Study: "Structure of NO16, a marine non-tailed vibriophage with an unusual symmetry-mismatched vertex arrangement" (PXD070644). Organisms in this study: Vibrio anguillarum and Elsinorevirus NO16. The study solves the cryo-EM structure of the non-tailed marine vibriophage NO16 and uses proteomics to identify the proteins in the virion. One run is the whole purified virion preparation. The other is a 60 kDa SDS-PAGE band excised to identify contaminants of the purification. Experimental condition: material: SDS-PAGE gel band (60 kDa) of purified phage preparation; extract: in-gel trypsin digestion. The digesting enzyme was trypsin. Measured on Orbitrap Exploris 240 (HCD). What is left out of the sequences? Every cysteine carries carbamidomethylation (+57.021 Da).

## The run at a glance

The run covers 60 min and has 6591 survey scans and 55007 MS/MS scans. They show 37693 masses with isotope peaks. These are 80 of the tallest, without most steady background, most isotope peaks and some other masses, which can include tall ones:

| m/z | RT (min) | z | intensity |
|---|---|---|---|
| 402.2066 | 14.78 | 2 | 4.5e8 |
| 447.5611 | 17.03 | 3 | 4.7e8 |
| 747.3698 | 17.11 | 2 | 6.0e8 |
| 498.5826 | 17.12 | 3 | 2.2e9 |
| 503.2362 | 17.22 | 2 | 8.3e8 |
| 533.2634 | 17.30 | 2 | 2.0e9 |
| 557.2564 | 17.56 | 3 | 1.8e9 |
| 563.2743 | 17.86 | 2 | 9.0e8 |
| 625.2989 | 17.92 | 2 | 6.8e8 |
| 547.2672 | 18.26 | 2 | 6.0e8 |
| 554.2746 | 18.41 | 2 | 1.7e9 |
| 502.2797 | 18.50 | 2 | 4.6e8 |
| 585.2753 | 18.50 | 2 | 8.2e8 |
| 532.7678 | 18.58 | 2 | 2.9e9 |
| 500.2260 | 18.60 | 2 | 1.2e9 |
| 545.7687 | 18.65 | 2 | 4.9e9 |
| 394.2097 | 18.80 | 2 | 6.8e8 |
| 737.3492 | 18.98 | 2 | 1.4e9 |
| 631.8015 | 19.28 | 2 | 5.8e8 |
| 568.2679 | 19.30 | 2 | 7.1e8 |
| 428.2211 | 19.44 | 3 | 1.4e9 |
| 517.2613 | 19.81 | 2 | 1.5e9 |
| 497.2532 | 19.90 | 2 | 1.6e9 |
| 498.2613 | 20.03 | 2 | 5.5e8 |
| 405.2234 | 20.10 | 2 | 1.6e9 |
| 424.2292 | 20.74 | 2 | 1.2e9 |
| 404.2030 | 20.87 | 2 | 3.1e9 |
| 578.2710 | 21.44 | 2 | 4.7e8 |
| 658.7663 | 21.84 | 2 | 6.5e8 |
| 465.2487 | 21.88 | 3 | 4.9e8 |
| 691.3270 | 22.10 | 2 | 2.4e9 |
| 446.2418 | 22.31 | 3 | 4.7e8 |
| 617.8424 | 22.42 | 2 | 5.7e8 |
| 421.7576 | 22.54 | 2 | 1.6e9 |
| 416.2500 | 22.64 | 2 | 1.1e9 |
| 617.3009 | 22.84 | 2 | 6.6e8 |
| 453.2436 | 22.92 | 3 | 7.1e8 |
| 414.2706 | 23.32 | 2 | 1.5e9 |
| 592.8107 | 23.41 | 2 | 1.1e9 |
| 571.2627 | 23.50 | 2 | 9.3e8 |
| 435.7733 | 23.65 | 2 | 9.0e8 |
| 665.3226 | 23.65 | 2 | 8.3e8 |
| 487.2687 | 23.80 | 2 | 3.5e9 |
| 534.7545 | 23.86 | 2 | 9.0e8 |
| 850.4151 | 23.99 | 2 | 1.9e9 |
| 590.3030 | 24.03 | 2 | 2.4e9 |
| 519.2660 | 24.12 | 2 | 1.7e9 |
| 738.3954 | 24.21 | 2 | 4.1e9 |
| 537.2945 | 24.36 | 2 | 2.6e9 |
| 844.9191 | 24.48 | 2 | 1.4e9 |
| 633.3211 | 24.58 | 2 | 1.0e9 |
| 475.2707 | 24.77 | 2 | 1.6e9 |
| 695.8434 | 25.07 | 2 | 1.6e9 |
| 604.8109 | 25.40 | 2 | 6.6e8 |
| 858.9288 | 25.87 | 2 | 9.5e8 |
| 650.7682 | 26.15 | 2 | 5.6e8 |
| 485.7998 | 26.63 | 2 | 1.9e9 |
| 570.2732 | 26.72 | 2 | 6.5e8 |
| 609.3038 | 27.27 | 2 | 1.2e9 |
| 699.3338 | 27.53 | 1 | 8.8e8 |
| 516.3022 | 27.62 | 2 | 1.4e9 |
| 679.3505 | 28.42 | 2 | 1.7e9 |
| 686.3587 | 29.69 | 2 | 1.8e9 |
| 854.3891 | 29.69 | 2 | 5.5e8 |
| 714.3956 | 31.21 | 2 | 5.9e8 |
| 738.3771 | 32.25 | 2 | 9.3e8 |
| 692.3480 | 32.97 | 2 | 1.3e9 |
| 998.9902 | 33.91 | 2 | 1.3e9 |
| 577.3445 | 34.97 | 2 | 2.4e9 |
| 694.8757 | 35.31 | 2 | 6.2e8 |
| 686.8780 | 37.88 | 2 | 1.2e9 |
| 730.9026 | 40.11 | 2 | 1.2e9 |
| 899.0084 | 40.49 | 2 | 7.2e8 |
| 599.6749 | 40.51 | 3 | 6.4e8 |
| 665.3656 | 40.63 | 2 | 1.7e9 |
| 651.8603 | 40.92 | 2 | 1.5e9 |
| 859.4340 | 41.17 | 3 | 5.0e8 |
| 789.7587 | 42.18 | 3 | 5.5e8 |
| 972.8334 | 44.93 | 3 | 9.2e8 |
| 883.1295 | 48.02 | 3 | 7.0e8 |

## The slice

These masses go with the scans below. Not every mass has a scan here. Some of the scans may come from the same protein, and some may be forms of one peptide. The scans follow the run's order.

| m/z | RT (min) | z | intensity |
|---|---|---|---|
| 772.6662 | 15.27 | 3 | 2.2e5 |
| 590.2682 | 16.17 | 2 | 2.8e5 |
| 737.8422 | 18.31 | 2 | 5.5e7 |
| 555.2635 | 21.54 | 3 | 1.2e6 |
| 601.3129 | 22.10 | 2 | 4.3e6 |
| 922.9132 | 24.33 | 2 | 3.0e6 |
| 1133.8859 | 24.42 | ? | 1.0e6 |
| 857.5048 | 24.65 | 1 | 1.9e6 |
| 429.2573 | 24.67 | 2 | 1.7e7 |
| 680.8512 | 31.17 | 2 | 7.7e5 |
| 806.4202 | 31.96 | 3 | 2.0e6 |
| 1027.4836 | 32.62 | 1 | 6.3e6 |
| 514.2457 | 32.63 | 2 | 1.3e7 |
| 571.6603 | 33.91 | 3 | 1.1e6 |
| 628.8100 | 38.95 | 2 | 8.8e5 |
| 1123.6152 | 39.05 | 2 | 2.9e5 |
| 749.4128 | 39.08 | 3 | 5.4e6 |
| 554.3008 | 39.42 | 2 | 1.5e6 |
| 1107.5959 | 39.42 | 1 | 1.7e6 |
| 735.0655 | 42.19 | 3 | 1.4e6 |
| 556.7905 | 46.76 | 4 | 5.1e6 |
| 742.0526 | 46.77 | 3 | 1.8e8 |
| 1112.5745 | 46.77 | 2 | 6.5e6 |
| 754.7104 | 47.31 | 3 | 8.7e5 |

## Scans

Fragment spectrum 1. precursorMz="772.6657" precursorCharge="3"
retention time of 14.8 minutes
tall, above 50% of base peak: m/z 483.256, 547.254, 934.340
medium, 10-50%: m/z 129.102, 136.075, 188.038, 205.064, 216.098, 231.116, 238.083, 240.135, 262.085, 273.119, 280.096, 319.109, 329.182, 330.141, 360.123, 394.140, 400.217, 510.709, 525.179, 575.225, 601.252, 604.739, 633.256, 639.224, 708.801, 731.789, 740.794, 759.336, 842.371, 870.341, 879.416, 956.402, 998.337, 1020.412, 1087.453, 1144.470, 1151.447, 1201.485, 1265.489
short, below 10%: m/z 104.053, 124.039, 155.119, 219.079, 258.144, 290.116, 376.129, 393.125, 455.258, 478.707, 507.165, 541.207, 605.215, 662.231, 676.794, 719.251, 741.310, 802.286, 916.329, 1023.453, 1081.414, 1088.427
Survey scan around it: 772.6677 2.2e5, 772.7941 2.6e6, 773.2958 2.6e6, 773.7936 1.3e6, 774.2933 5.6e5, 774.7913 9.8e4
Candidate: not identified

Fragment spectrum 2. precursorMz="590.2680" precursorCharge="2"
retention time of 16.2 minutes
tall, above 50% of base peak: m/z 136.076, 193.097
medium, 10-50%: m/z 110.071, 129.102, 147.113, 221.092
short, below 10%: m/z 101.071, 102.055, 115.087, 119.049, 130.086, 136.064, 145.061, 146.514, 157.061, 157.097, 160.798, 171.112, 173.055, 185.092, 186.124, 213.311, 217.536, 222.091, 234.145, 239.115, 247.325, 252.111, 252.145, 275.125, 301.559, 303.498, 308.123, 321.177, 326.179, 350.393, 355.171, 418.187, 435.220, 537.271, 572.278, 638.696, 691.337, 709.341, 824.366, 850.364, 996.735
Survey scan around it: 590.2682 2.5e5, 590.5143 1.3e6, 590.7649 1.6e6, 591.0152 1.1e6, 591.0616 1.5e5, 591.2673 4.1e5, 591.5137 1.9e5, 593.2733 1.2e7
Candidate: unknown

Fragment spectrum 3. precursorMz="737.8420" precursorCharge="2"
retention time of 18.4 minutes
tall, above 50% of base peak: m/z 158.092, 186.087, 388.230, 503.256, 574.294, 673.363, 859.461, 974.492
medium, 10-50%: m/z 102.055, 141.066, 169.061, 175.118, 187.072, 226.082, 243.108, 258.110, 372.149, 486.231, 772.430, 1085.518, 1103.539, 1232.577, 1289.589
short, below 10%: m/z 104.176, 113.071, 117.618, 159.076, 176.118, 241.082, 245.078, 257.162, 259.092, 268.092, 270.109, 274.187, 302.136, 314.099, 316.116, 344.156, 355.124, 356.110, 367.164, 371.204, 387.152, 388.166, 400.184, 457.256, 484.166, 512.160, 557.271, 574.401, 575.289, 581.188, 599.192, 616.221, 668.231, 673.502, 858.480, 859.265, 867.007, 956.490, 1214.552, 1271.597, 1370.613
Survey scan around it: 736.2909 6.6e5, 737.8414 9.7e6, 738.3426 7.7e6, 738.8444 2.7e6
Candidate: none found
Several fragments fit a peptide of similar m/z: NAGEEDSVVANNVR [z=2] - y1 175.12, b2 186.09, b3 243.11, y2 274.19, b4 372.15, y3 388.23, b6 616.22, y8 858.48

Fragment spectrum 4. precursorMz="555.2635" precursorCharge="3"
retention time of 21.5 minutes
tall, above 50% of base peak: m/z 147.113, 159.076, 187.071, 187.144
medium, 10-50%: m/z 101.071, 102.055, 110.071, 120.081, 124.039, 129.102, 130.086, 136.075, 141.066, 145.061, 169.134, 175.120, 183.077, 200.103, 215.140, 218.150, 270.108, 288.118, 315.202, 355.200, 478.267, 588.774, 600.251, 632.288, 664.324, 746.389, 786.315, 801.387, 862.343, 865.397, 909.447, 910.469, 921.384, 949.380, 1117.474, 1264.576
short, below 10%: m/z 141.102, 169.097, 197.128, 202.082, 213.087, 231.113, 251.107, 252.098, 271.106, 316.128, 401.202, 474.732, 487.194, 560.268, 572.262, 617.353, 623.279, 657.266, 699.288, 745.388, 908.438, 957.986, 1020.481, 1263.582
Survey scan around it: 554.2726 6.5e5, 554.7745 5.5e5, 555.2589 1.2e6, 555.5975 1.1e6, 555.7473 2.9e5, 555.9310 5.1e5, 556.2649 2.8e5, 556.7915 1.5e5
Candidate: none found

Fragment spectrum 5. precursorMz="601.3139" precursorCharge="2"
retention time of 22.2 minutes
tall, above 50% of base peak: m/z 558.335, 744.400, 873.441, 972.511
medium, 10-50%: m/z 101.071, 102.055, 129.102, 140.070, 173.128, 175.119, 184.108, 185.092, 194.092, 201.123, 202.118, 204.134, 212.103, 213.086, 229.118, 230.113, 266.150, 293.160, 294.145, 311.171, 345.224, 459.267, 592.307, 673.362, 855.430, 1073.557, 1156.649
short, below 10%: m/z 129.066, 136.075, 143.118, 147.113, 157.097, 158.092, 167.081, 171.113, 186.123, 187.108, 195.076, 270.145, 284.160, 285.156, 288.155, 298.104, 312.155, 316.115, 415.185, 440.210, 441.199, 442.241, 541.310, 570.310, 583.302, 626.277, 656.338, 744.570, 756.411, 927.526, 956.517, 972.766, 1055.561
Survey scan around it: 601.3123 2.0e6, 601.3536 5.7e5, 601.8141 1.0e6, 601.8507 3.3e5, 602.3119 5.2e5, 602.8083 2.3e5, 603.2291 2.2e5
Candidate: QTVEADVNGLR
Certainty: almost certain, 99%
Competing matches: n/a
Fragment ions: {"175.12": "y1", "345.22": "y3", "459.27": "y4", "558.34": "y5", "673.36": "y6", "744.40": "y7", "873.44": "y8", "972.51": "y9", "1073.56": "y10", "230.11": "b2", "158.09": "y1-NH3", "442.24": "y4-NH3", "541.31": "y5-NH3", "656.34": "y6-NH3", "855.43": "y8-H2O", "212.10": "b2-H2O", "213.09": "b2-NH3", "311.17": "b3-H2O", "312.16": "b3-NH3", "440.21": "b4-H2O", "441.20": "b4-NH3", "626.28": "b6-H2O", "101.07": "a1", "202.12": "a2", "592.31": "prec-H2O²⁺", "143.12": "internal GL-CO", "171.11": "internal GL", "173.13": "internal TV-CO", "201.12": "internal TV", "229.12": "internal VE", "285.16": "internal NGL", "298.10": "internal EAD-H2O", "316.12": "internal EAD", "415.19": "internal VEAD", "102.06": "imm(E)"}

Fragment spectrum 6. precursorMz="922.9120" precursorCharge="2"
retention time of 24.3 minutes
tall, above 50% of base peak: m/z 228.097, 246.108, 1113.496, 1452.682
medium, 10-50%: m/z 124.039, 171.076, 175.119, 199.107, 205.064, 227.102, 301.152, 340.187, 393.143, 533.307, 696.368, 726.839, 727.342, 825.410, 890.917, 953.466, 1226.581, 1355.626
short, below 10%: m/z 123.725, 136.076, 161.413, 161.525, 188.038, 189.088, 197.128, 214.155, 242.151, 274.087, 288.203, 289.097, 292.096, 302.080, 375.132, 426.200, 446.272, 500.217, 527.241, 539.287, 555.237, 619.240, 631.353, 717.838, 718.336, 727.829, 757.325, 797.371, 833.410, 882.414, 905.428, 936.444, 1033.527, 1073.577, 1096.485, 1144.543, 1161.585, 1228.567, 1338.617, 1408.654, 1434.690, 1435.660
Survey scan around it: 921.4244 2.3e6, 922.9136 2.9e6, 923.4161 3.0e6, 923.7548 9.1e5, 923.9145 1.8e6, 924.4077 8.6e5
Candidate: TSGM[Oxidation]PEICQEYSGTLR
Certainty: almost certain, 99%
Competing matches: n/a
Fragment ions: {"175.12": "y1", "288.20": "y2", "446.27": "y4", "533.31": "y5", "696.37": "y6", "825.41": "y7", "953.47": "y8", "1113.50": "y9", "1226.58": "y10", "1355.63": "y11", "1452.68": "y12", "726.84": "y12²⁺", "189.09": "b2", "246.11": "b3", "393.14": "b4", "619.24": "b6", "936.44": "y8-NH3", "1096.49": "y9-NH3", "1435.66": "y12-NH3", "717.84": "y12-H2O²⁺", "718.34": "y12-NH3²⁺", "171.08": "b2-H2O", "228.10": "b3-H2O", "375.13": "b4-H2O", "426.20": "b5-CH4SO", "555.24": "b6-CH4SO", "890.92": "prec-CH4SO²⁺", "199.11": "internal PE-CO", "205.06": "internal GM[Oxidation]", "227.10": "internal PE", "274.09": "internal SGM[Oxidation]-H2O", "289.10": "internal CQ", "292.10": "internal SGM[Oxidation]", "340.19": "internal PEI", "500.22": "internal PEIC", "136.08": "imm(Y)", "727.34": "y12²⁺ iso1"}

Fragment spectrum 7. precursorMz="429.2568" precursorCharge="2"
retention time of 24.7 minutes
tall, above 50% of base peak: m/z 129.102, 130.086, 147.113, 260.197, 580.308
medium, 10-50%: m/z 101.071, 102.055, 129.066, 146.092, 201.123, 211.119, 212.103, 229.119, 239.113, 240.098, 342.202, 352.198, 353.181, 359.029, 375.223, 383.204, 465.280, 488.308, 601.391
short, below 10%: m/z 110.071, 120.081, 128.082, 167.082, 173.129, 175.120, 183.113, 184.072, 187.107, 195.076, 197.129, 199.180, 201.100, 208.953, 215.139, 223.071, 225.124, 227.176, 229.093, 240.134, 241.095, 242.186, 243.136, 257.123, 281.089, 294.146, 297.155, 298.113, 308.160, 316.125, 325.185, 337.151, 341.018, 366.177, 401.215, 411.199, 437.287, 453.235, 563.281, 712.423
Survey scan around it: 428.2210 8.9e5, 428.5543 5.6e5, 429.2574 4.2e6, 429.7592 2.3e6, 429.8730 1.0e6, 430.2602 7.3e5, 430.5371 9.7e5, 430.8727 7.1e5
Candidate: QQLLDIK
Certainty: almost certain, 99%
Competing matches: n/a
Fragment ions: {"147.11": "y1", "260.20": "y2", "375.22": "y3", "488.31": "y4", "601.39": "y5", "257.12": "b2", "129.10": "y1-H2O", "130.09": "y1-NH3", "242.19": "y2-H2O", "712.42": "y6-NH3", "239.11": "b2-H2O", "240.10": "b2-NH3", "352.20": "b3-H2O", "353.18": "b3-NH3", "465.28": "b4-H2O", "580.31": "b5-H2O", "101.07": "a1", "199.18": "internal LL-CO", "201.12": "internal LD-CO", "227.18": "internal LL", "229.12": "internal LD", "342.20": "internal LLD"}

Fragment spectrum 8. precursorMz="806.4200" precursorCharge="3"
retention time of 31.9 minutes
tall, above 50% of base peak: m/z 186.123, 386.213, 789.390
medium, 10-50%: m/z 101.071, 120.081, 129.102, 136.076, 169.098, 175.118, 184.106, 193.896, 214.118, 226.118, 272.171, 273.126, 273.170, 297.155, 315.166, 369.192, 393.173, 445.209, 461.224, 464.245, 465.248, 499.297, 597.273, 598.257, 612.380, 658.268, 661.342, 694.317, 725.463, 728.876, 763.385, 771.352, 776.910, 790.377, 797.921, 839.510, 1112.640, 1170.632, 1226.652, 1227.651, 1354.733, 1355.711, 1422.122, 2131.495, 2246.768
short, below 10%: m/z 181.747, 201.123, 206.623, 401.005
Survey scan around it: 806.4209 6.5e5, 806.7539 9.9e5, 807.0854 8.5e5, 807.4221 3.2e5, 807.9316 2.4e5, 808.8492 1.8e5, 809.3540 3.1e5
Candidate: NVTYQSVTVAQGGGSENLLINPR
Certainty: almost certain, 99%
Competing matches: n/a
Source protein: Uncharacterized protein (EAY07_15825, A0AAW4ALV7)
Fragment ions: {"175.12": "y1", "272.17": "y2", "386.21": "y3", "499.30": "y4", "612.38": "y5", "725.46": "y6", "839.51": "y7", "1226.65": "y12", "214.12": "b2", "315.17": "b3", "297.16": "b3-H2O", "186.12": "a2", "201.12": "internal VT", "393.17": "internal TYQ", "101.07": "imm(Q)", "136.08": "imm(Y)", "1227.65": "y12 iso1"}

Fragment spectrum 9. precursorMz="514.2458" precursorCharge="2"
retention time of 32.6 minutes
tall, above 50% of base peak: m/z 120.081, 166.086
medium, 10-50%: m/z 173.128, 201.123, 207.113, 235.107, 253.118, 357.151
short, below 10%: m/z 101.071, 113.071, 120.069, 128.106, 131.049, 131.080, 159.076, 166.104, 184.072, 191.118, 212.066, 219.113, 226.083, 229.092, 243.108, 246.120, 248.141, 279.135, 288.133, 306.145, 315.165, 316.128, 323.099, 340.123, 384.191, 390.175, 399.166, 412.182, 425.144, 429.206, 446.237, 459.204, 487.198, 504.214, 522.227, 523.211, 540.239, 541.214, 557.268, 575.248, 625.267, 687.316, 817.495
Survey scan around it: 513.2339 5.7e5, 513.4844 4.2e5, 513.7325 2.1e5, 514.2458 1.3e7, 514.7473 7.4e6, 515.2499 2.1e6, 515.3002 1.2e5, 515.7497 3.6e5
Candidate: SLNNQFASF
Certainty: almost certain, 99%
Competing matches: n/a
Fragment ions: {"166.09": "y1", "253.12": "y2", "201.12": "b2", "315.17": "b3", "429.21": "b4", "557.27": "b5", "235.11": "y2-H2O", "306.15": "y3-H2O", "412.18": "b4-NH3", "540.24": "b5-NH3", "173.13": "a2", "131.08": "internal AS-CO", "159.08": "internal AS", "191.12": "internal FA-CO", "219.11": "internal FA", "229.09": "internal NN", "243.11": "internal NQ", "357.15": "internal NNQ", "390.18": "internal NQF", "101.07": "imm(Q)", "120.08": "imm(F)"}

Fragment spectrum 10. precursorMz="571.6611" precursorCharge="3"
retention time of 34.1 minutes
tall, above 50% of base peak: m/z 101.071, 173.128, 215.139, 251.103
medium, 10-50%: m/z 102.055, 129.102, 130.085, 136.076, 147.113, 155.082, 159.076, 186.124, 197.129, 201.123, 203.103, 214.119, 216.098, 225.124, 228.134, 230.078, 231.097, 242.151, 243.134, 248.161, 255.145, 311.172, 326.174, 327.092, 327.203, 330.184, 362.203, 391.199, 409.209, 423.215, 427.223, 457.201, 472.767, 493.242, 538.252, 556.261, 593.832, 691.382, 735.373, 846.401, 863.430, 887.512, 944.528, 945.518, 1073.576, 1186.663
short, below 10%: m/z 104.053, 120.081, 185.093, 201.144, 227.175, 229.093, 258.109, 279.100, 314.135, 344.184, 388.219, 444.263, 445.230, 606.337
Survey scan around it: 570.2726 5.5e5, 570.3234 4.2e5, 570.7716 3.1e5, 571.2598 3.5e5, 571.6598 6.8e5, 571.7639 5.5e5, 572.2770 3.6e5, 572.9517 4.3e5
Candidate: TVLNVIEGPVFRPGSK
Certainty: almost certain, 99%
Competing matches: n/a
Fragment ions: {"147.11": "y1", "388.22": "y4", "691.38": "y6", "887.51": "y8", "444.26": "y8²⁺", "944.53": "y9", "472.77": "y9²⁺", "1073.58": "y10", "1186.66": "y11", "593.83": "y11²⁺", "201.12": "b2", "129.10": "y1-H2O", "130.09": "y1-NH3", "173.13": "a2", "327.20": "internal VLN", "102.06": "imm(E)", "120.08": "imm(F)"}

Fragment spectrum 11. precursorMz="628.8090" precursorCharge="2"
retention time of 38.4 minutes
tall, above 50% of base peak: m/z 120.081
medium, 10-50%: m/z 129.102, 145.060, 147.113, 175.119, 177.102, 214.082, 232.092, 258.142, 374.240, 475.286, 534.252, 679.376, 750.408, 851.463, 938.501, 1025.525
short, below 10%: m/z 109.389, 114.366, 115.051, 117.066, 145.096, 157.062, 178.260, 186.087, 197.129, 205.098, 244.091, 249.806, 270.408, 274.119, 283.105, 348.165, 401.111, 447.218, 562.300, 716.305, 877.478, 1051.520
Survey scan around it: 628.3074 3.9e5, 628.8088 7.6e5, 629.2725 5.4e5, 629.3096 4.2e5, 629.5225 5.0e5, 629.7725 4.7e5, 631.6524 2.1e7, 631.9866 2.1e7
Candidate: SGSSSTAGFTGGIK
Certainty: almost certain, 99%
Competing matches: n/a
Source protein: Uncharacterized protein (EAY07_15825, A0AAW4ALV7)
Fragment ions: {"147.11": "y1", "374.24": "y4", "475.29": "y5", "679.38": "y7", "750.41": "y8", "851.46": "y9", "938.50": "y10", "1025.53": "y11", "145.06": "b2", "232.09": "b3", "129.10": "y1-H2O", "214.08": "b3-H2O", "117.07": "a2", "115.05": "internal GG", "177.10": "internal GF-CO", "205.10": "internal GF", "120.08": "imm(F)"}

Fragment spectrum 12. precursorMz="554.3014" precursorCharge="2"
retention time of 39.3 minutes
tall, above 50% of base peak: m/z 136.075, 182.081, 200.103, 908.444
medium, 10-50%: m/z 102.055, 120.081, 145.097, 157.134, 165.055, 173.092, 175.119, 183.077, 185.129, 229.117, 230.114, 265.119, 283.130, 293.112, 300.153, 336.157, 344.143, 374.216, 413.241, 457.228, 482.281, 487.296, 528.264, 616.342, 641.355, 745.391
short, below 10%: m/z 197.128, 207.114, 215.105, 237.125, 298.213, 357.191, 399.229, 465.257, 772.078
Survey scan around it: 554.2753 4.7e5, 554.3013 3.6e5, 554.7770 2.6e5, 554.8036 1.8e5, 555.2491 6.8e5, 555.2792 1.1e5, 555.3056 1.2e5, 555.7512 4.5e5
Candidate: LALDVEIATY
Certainty: almost certain, 99%
Competing matches: n/a
Fragment ions: {"182.08": "y1", "283.13": "y2", "185.13": "b2", "298.21": "b3", "413.24": "b4", "641.36": "b6", "265.12": "y2-H2O", "336.16": "y3-H2O", "157.13": "a2", "457.23": "internal LDVE", "102.06": "imm(E)", "136.08": "imm(Y)"}

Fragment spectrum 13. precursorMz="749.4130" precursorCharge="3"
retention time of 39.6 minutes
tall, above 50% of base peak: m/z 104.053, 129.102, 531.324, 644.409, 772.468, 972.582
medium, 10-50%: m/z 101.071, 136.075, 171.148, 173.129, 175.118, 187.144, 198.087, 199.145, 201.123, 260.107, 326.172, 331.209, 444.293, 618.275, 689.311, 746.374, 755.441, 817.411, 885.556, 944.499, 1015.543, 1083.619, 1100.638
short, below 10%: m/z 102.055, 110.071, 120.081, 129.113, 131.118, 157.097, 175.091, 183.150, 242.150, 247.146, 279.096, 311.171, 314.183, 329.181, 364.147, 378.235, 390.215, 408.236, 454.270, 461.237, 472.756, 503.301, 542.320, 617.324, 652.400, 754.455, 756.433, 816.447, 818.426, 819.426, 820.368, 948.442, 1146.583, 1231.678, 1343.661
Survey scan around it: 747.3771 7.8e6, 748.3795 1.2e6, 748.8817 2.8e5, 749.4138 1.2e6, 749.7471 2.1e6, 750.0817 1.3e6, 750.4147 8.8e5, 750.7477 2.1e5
Candidate: VVKPLDYEAMQSLQLSIGVR
Certainty: almost certain, 99%
Competing matches: n/a
Fragment ions: {"175.12": "y1", "331.21": "y3", "444.29": "y4", "531.32": "y5", "644.41": "y6", "772.47": "y7", "885.56": "y8", "972.58": "y9", "1100.64": "y10", "1231.68": "y11", "199.15": "b2", "652.40": "b6", "408.24": "b7²⁺", "944.50": "b8", "472.76": "b8²⁺", "1015.54": "b9", "1146.58": "b10", "314.18": "y3-NH3", "754.46": "y7-H2O", "755.44": "y7-NH3", "1083.62": "y10-NH3", "1343.66": "b12-H2O", "171.15": "a2", "129.10": "internal GV-CO", "157.10": "internal GV", "173.13": "internal SL-CO", "201.12": "internal SL", "242.15": "internal LQ", "260.11": "internal MQ", "279.10": "internal DY", "311.17": "internal QSL-H2O", "326.17": "internal PLD", "329.18": "internal QSL", "364.15": "internal YEA", "618.28": "internal PLDYE", "689.31": "internal PLDYEA", "101.07": "imm(Q)", "102.06": "imm(E)", "104.05": "imm(M)", "129.11": "imm(R)", "136.08": "imm(Y)"}

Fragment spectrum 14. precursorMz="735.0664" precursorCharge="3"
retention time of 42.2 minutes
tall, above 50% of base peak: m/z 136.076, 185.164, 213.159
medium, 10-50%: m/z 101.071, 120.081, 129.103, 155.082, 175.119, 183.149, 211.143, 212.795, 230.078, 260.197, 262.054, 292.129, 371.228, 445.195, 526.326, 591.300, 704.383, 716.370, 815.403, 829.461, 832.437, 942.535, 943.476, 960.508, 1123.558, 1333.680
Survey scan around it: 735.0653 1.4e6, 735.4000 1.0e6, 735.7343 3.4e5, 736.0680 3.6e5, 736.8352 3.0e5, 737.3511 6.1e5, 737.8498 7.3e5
Candidate: IVLAESVSAPIYQQLSDELK
Certainty: highly likely, 90%
Competing matches: n/a
Source protein: Uncharacterized protein (EAY07_15825, A0AAW4ALV7)
Fragment ions: {"260.20": "y2", "591.30": "y5", "704.38": "y6", "832.44": "y7", "960.51": "y8", "1123.56": "y9", "1333.68": "y11", "213.16": "b2", "526.33": "b5", "129.10": "y1-H2O", "371.23": "y3-H2O", "815.40": "y7-NH3", "943.48": "y8-NH3", "185.16": "a2", "183.15": "internal PI-CO", "211.14": "internal PI", "292.13": "internal YQ", "445.20": "internal LSDE", "101.07": "imm(Q)", "136.08": "imm(Y)"}

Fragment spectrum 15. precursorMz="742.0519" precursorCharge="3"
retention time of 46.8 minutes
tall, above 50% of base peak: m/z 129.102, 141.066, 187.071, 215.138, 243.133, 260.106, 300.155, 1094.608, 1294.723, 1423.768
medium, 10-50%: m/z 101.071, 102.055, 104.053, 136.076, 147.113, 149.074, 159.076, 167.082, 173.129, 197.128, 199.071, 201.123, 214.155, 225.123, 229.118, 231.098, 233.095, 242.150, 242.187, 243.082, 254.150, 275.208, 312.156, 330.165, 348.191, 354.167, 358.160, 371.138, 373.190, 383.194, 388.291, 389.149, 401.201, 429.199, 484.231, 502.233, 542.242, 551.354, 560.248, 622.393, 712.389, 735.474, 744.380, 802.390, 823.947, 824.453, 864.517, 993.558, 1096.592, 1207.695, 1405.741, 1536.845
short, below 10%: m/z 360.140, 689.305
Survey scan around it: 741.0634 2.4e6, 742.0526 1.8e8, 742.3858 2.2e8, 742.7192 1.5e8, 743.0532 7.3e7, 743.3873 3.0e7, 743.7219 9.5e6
Candidate: ADLEMQIESLTEELAYLKK
Certainty: almost certain, 99%
Competing matches: n/a
Fragment ions: {"147.11": "y1", "275.21": "y2", "388.29": "y3", "551.35": "y4", "622.39": "y5", "735.47": "y6", "864.52": "y7", "993.56": "y8", "1094.61": "y9", "1207.70": "y10", "1294.72": "y11", "1423.77": "y12", "712.39": "y12²⁺", "1536.85": "y13", "187.07": "b2", "300.16": "b3", "429.20": "b4", "129.10": "y1-H2O", "823.95": "y14-H2O²⁺", "824.45": "y14-NH3²⁺", "159.08": "a2", "401.20": "a4", "173.13": "internal SL-CO", "197.13": "internal LT-H2O", "201.12": "internal SL", "214.16": "internal QI-CO", "215.14": "internal LT", "225.12": "internal LE-H2O", "229.12": "internal DL", "231.10": "internal TE", "242.15": "internal QI", "242.19": "internal LK", "243.13": "internal LE", "260.11": "internal MQ", "312.16": "internal IES-H2O", "330.17": "internal IES", "348.19": "internal LAY", "358.16": "internal DLE", "360.14": "internal TEE", "371.14": "internal EMQ-H2O", "373.19": "internal MQI", "389.15": "internal EMQ", "502.23": "internal LEMQ", "101.07": "imm(Q)", "102.06": "imm(E)", "104.05": "imm(M)", "136.08": "imm(Y)"}

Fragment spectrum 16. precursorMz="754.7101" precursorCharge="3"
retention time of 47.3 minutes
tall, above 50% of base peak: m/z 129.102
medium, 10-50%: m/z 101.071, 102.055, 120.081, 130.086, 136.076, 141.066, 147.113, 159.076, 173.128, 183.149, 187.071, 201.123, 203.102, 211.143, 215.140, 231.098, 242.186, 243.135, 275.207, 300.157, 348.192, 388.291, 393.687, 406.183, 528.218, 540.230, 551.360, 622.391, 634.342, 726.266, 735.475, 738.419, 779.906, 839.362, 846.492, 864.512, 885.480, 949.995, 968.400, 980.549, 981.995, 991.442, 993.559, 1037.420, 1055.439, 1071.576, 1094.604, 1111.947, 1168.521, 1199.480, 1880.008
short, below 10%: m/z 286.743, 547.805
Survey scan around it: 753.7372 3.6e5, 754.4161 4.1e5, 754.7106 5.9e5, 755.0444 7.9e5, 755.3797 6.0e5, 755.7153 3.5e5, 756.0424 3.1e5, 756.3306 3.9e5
Compared with scan 15, this peptide measures about 37.97 Da heavier. The peaks in common include that scan's y2, y3, y4, y5, y6, y7, y8 and y9.
Candidate: ADLEM[Oxidation]QIESLTEELAYLKK with a sodium ion in place of a proton (+21.982 Da) (unlocalised)
Certainty: highly likely, 90%
Competing matches: n/a
Fragment ions: {"147.11": "y1", "275.21": "y2", "388.29": "y3", "551.36": "y4", "622.39": "y5", "735.48": "y6", "864.51": "y7", "993.56": "y8", "1094.60": "y9", "547.81": "y9²⁺", "982.00": "y16²⁺", "187.07": "b2", "300.16": "b3", "726.27": "b6", "839.36": "b7", "968.40": "b8", "1055.44": "b9", "1168.52": "b10", "129.10": "y1-H2O", "130.09": "y1-NH3", "846.49": "y7-H2O", "950.00": "y16-CH4SO²⁺", "1037.42": "b9-H2O", "159.08": "a2", "173.13": "internal SL-CO", "201.12": "internal SL", "203.10": "internal TE-CO", "215.14": "internal LT", "231.10": "internal TE", "242.19": "internal LK", "243.14": "internal IE", "348.19": "internal LAY", "101.07": "imm(Q)", "102.06": "imm(E)", "136.08": "imm(Y)"}

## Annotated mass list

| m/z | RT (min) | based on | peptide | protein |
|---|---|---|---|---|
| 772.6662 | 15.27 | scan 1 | no label | - |
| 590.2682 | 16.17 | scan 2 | no label | - |
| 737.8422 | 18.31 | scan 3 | no label | - |
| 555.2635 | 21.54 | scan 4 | no label | - |
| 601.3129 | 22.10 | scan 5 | QTVEADVNGLR | - |
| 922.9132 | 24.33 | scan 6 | TSGM[Oxidation]PEICQEYSGTLR | - |
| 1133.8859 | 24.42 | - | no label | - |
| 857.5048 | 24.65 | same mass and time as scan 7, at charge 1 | QQLLDIK | - |
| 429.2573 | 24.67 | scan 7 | QQLLDIK | - |
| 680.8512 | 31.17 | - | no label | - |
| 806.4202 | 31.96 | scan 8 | NVTYQSVTVAQGGGSENLLINPR | Uncharacterized protein (A0AAW4ALV7) |
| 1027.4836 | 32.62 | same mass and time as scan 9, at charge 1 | SLNNQFASF | - |
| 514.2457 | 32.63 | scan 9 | SLNNQFASF | - |
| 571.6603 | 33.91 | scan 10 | TVLNVIEGPVFRPGSK | - |
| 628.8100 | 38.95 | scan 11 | SGSSSTAGFTGGIK | Uncharacterized protein (A0AAW4ALV7) |
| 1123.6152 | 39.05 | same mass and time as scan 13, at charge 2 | VVKPLDYEAMQSLQLSIGVR | - |
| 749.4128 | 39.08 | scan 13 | VVKPLDYEAMQSLQLSIGVR | - |
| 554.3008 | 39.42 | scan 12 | LALDVEIATY | - |
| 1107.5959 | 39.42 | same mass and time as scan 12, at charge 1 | LALDVEIATY | - |
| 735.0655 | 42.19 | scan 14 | IVLAESVSAPIYQQLSDELK | Uncharacterized protein (A0AAW4ALV7) |
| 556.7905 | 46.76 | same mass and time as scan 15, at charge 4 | ADLEMQIESLTEELAYLKK | - |
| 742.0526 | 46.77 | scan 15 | ADLEMQIESLTEELAYLKK | - |
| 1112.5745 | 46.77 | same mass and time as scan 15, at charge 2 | ADLEMQIESLTEELAYLKK | - |
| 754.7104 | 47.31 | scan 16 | ADLEM[Oxidation]QIESLTEELAYLKK + a sodium ion in place of a proton (+21.982 Da) (site open) | - |

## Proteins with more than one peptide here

- Scans 8, 11 and 14: 3 peptides of Uncharacterized protein (EAY07_15825, A0AAW4ALV7). These scans cover residues 10-32, 136-155 and 217-230 of its 235 residues.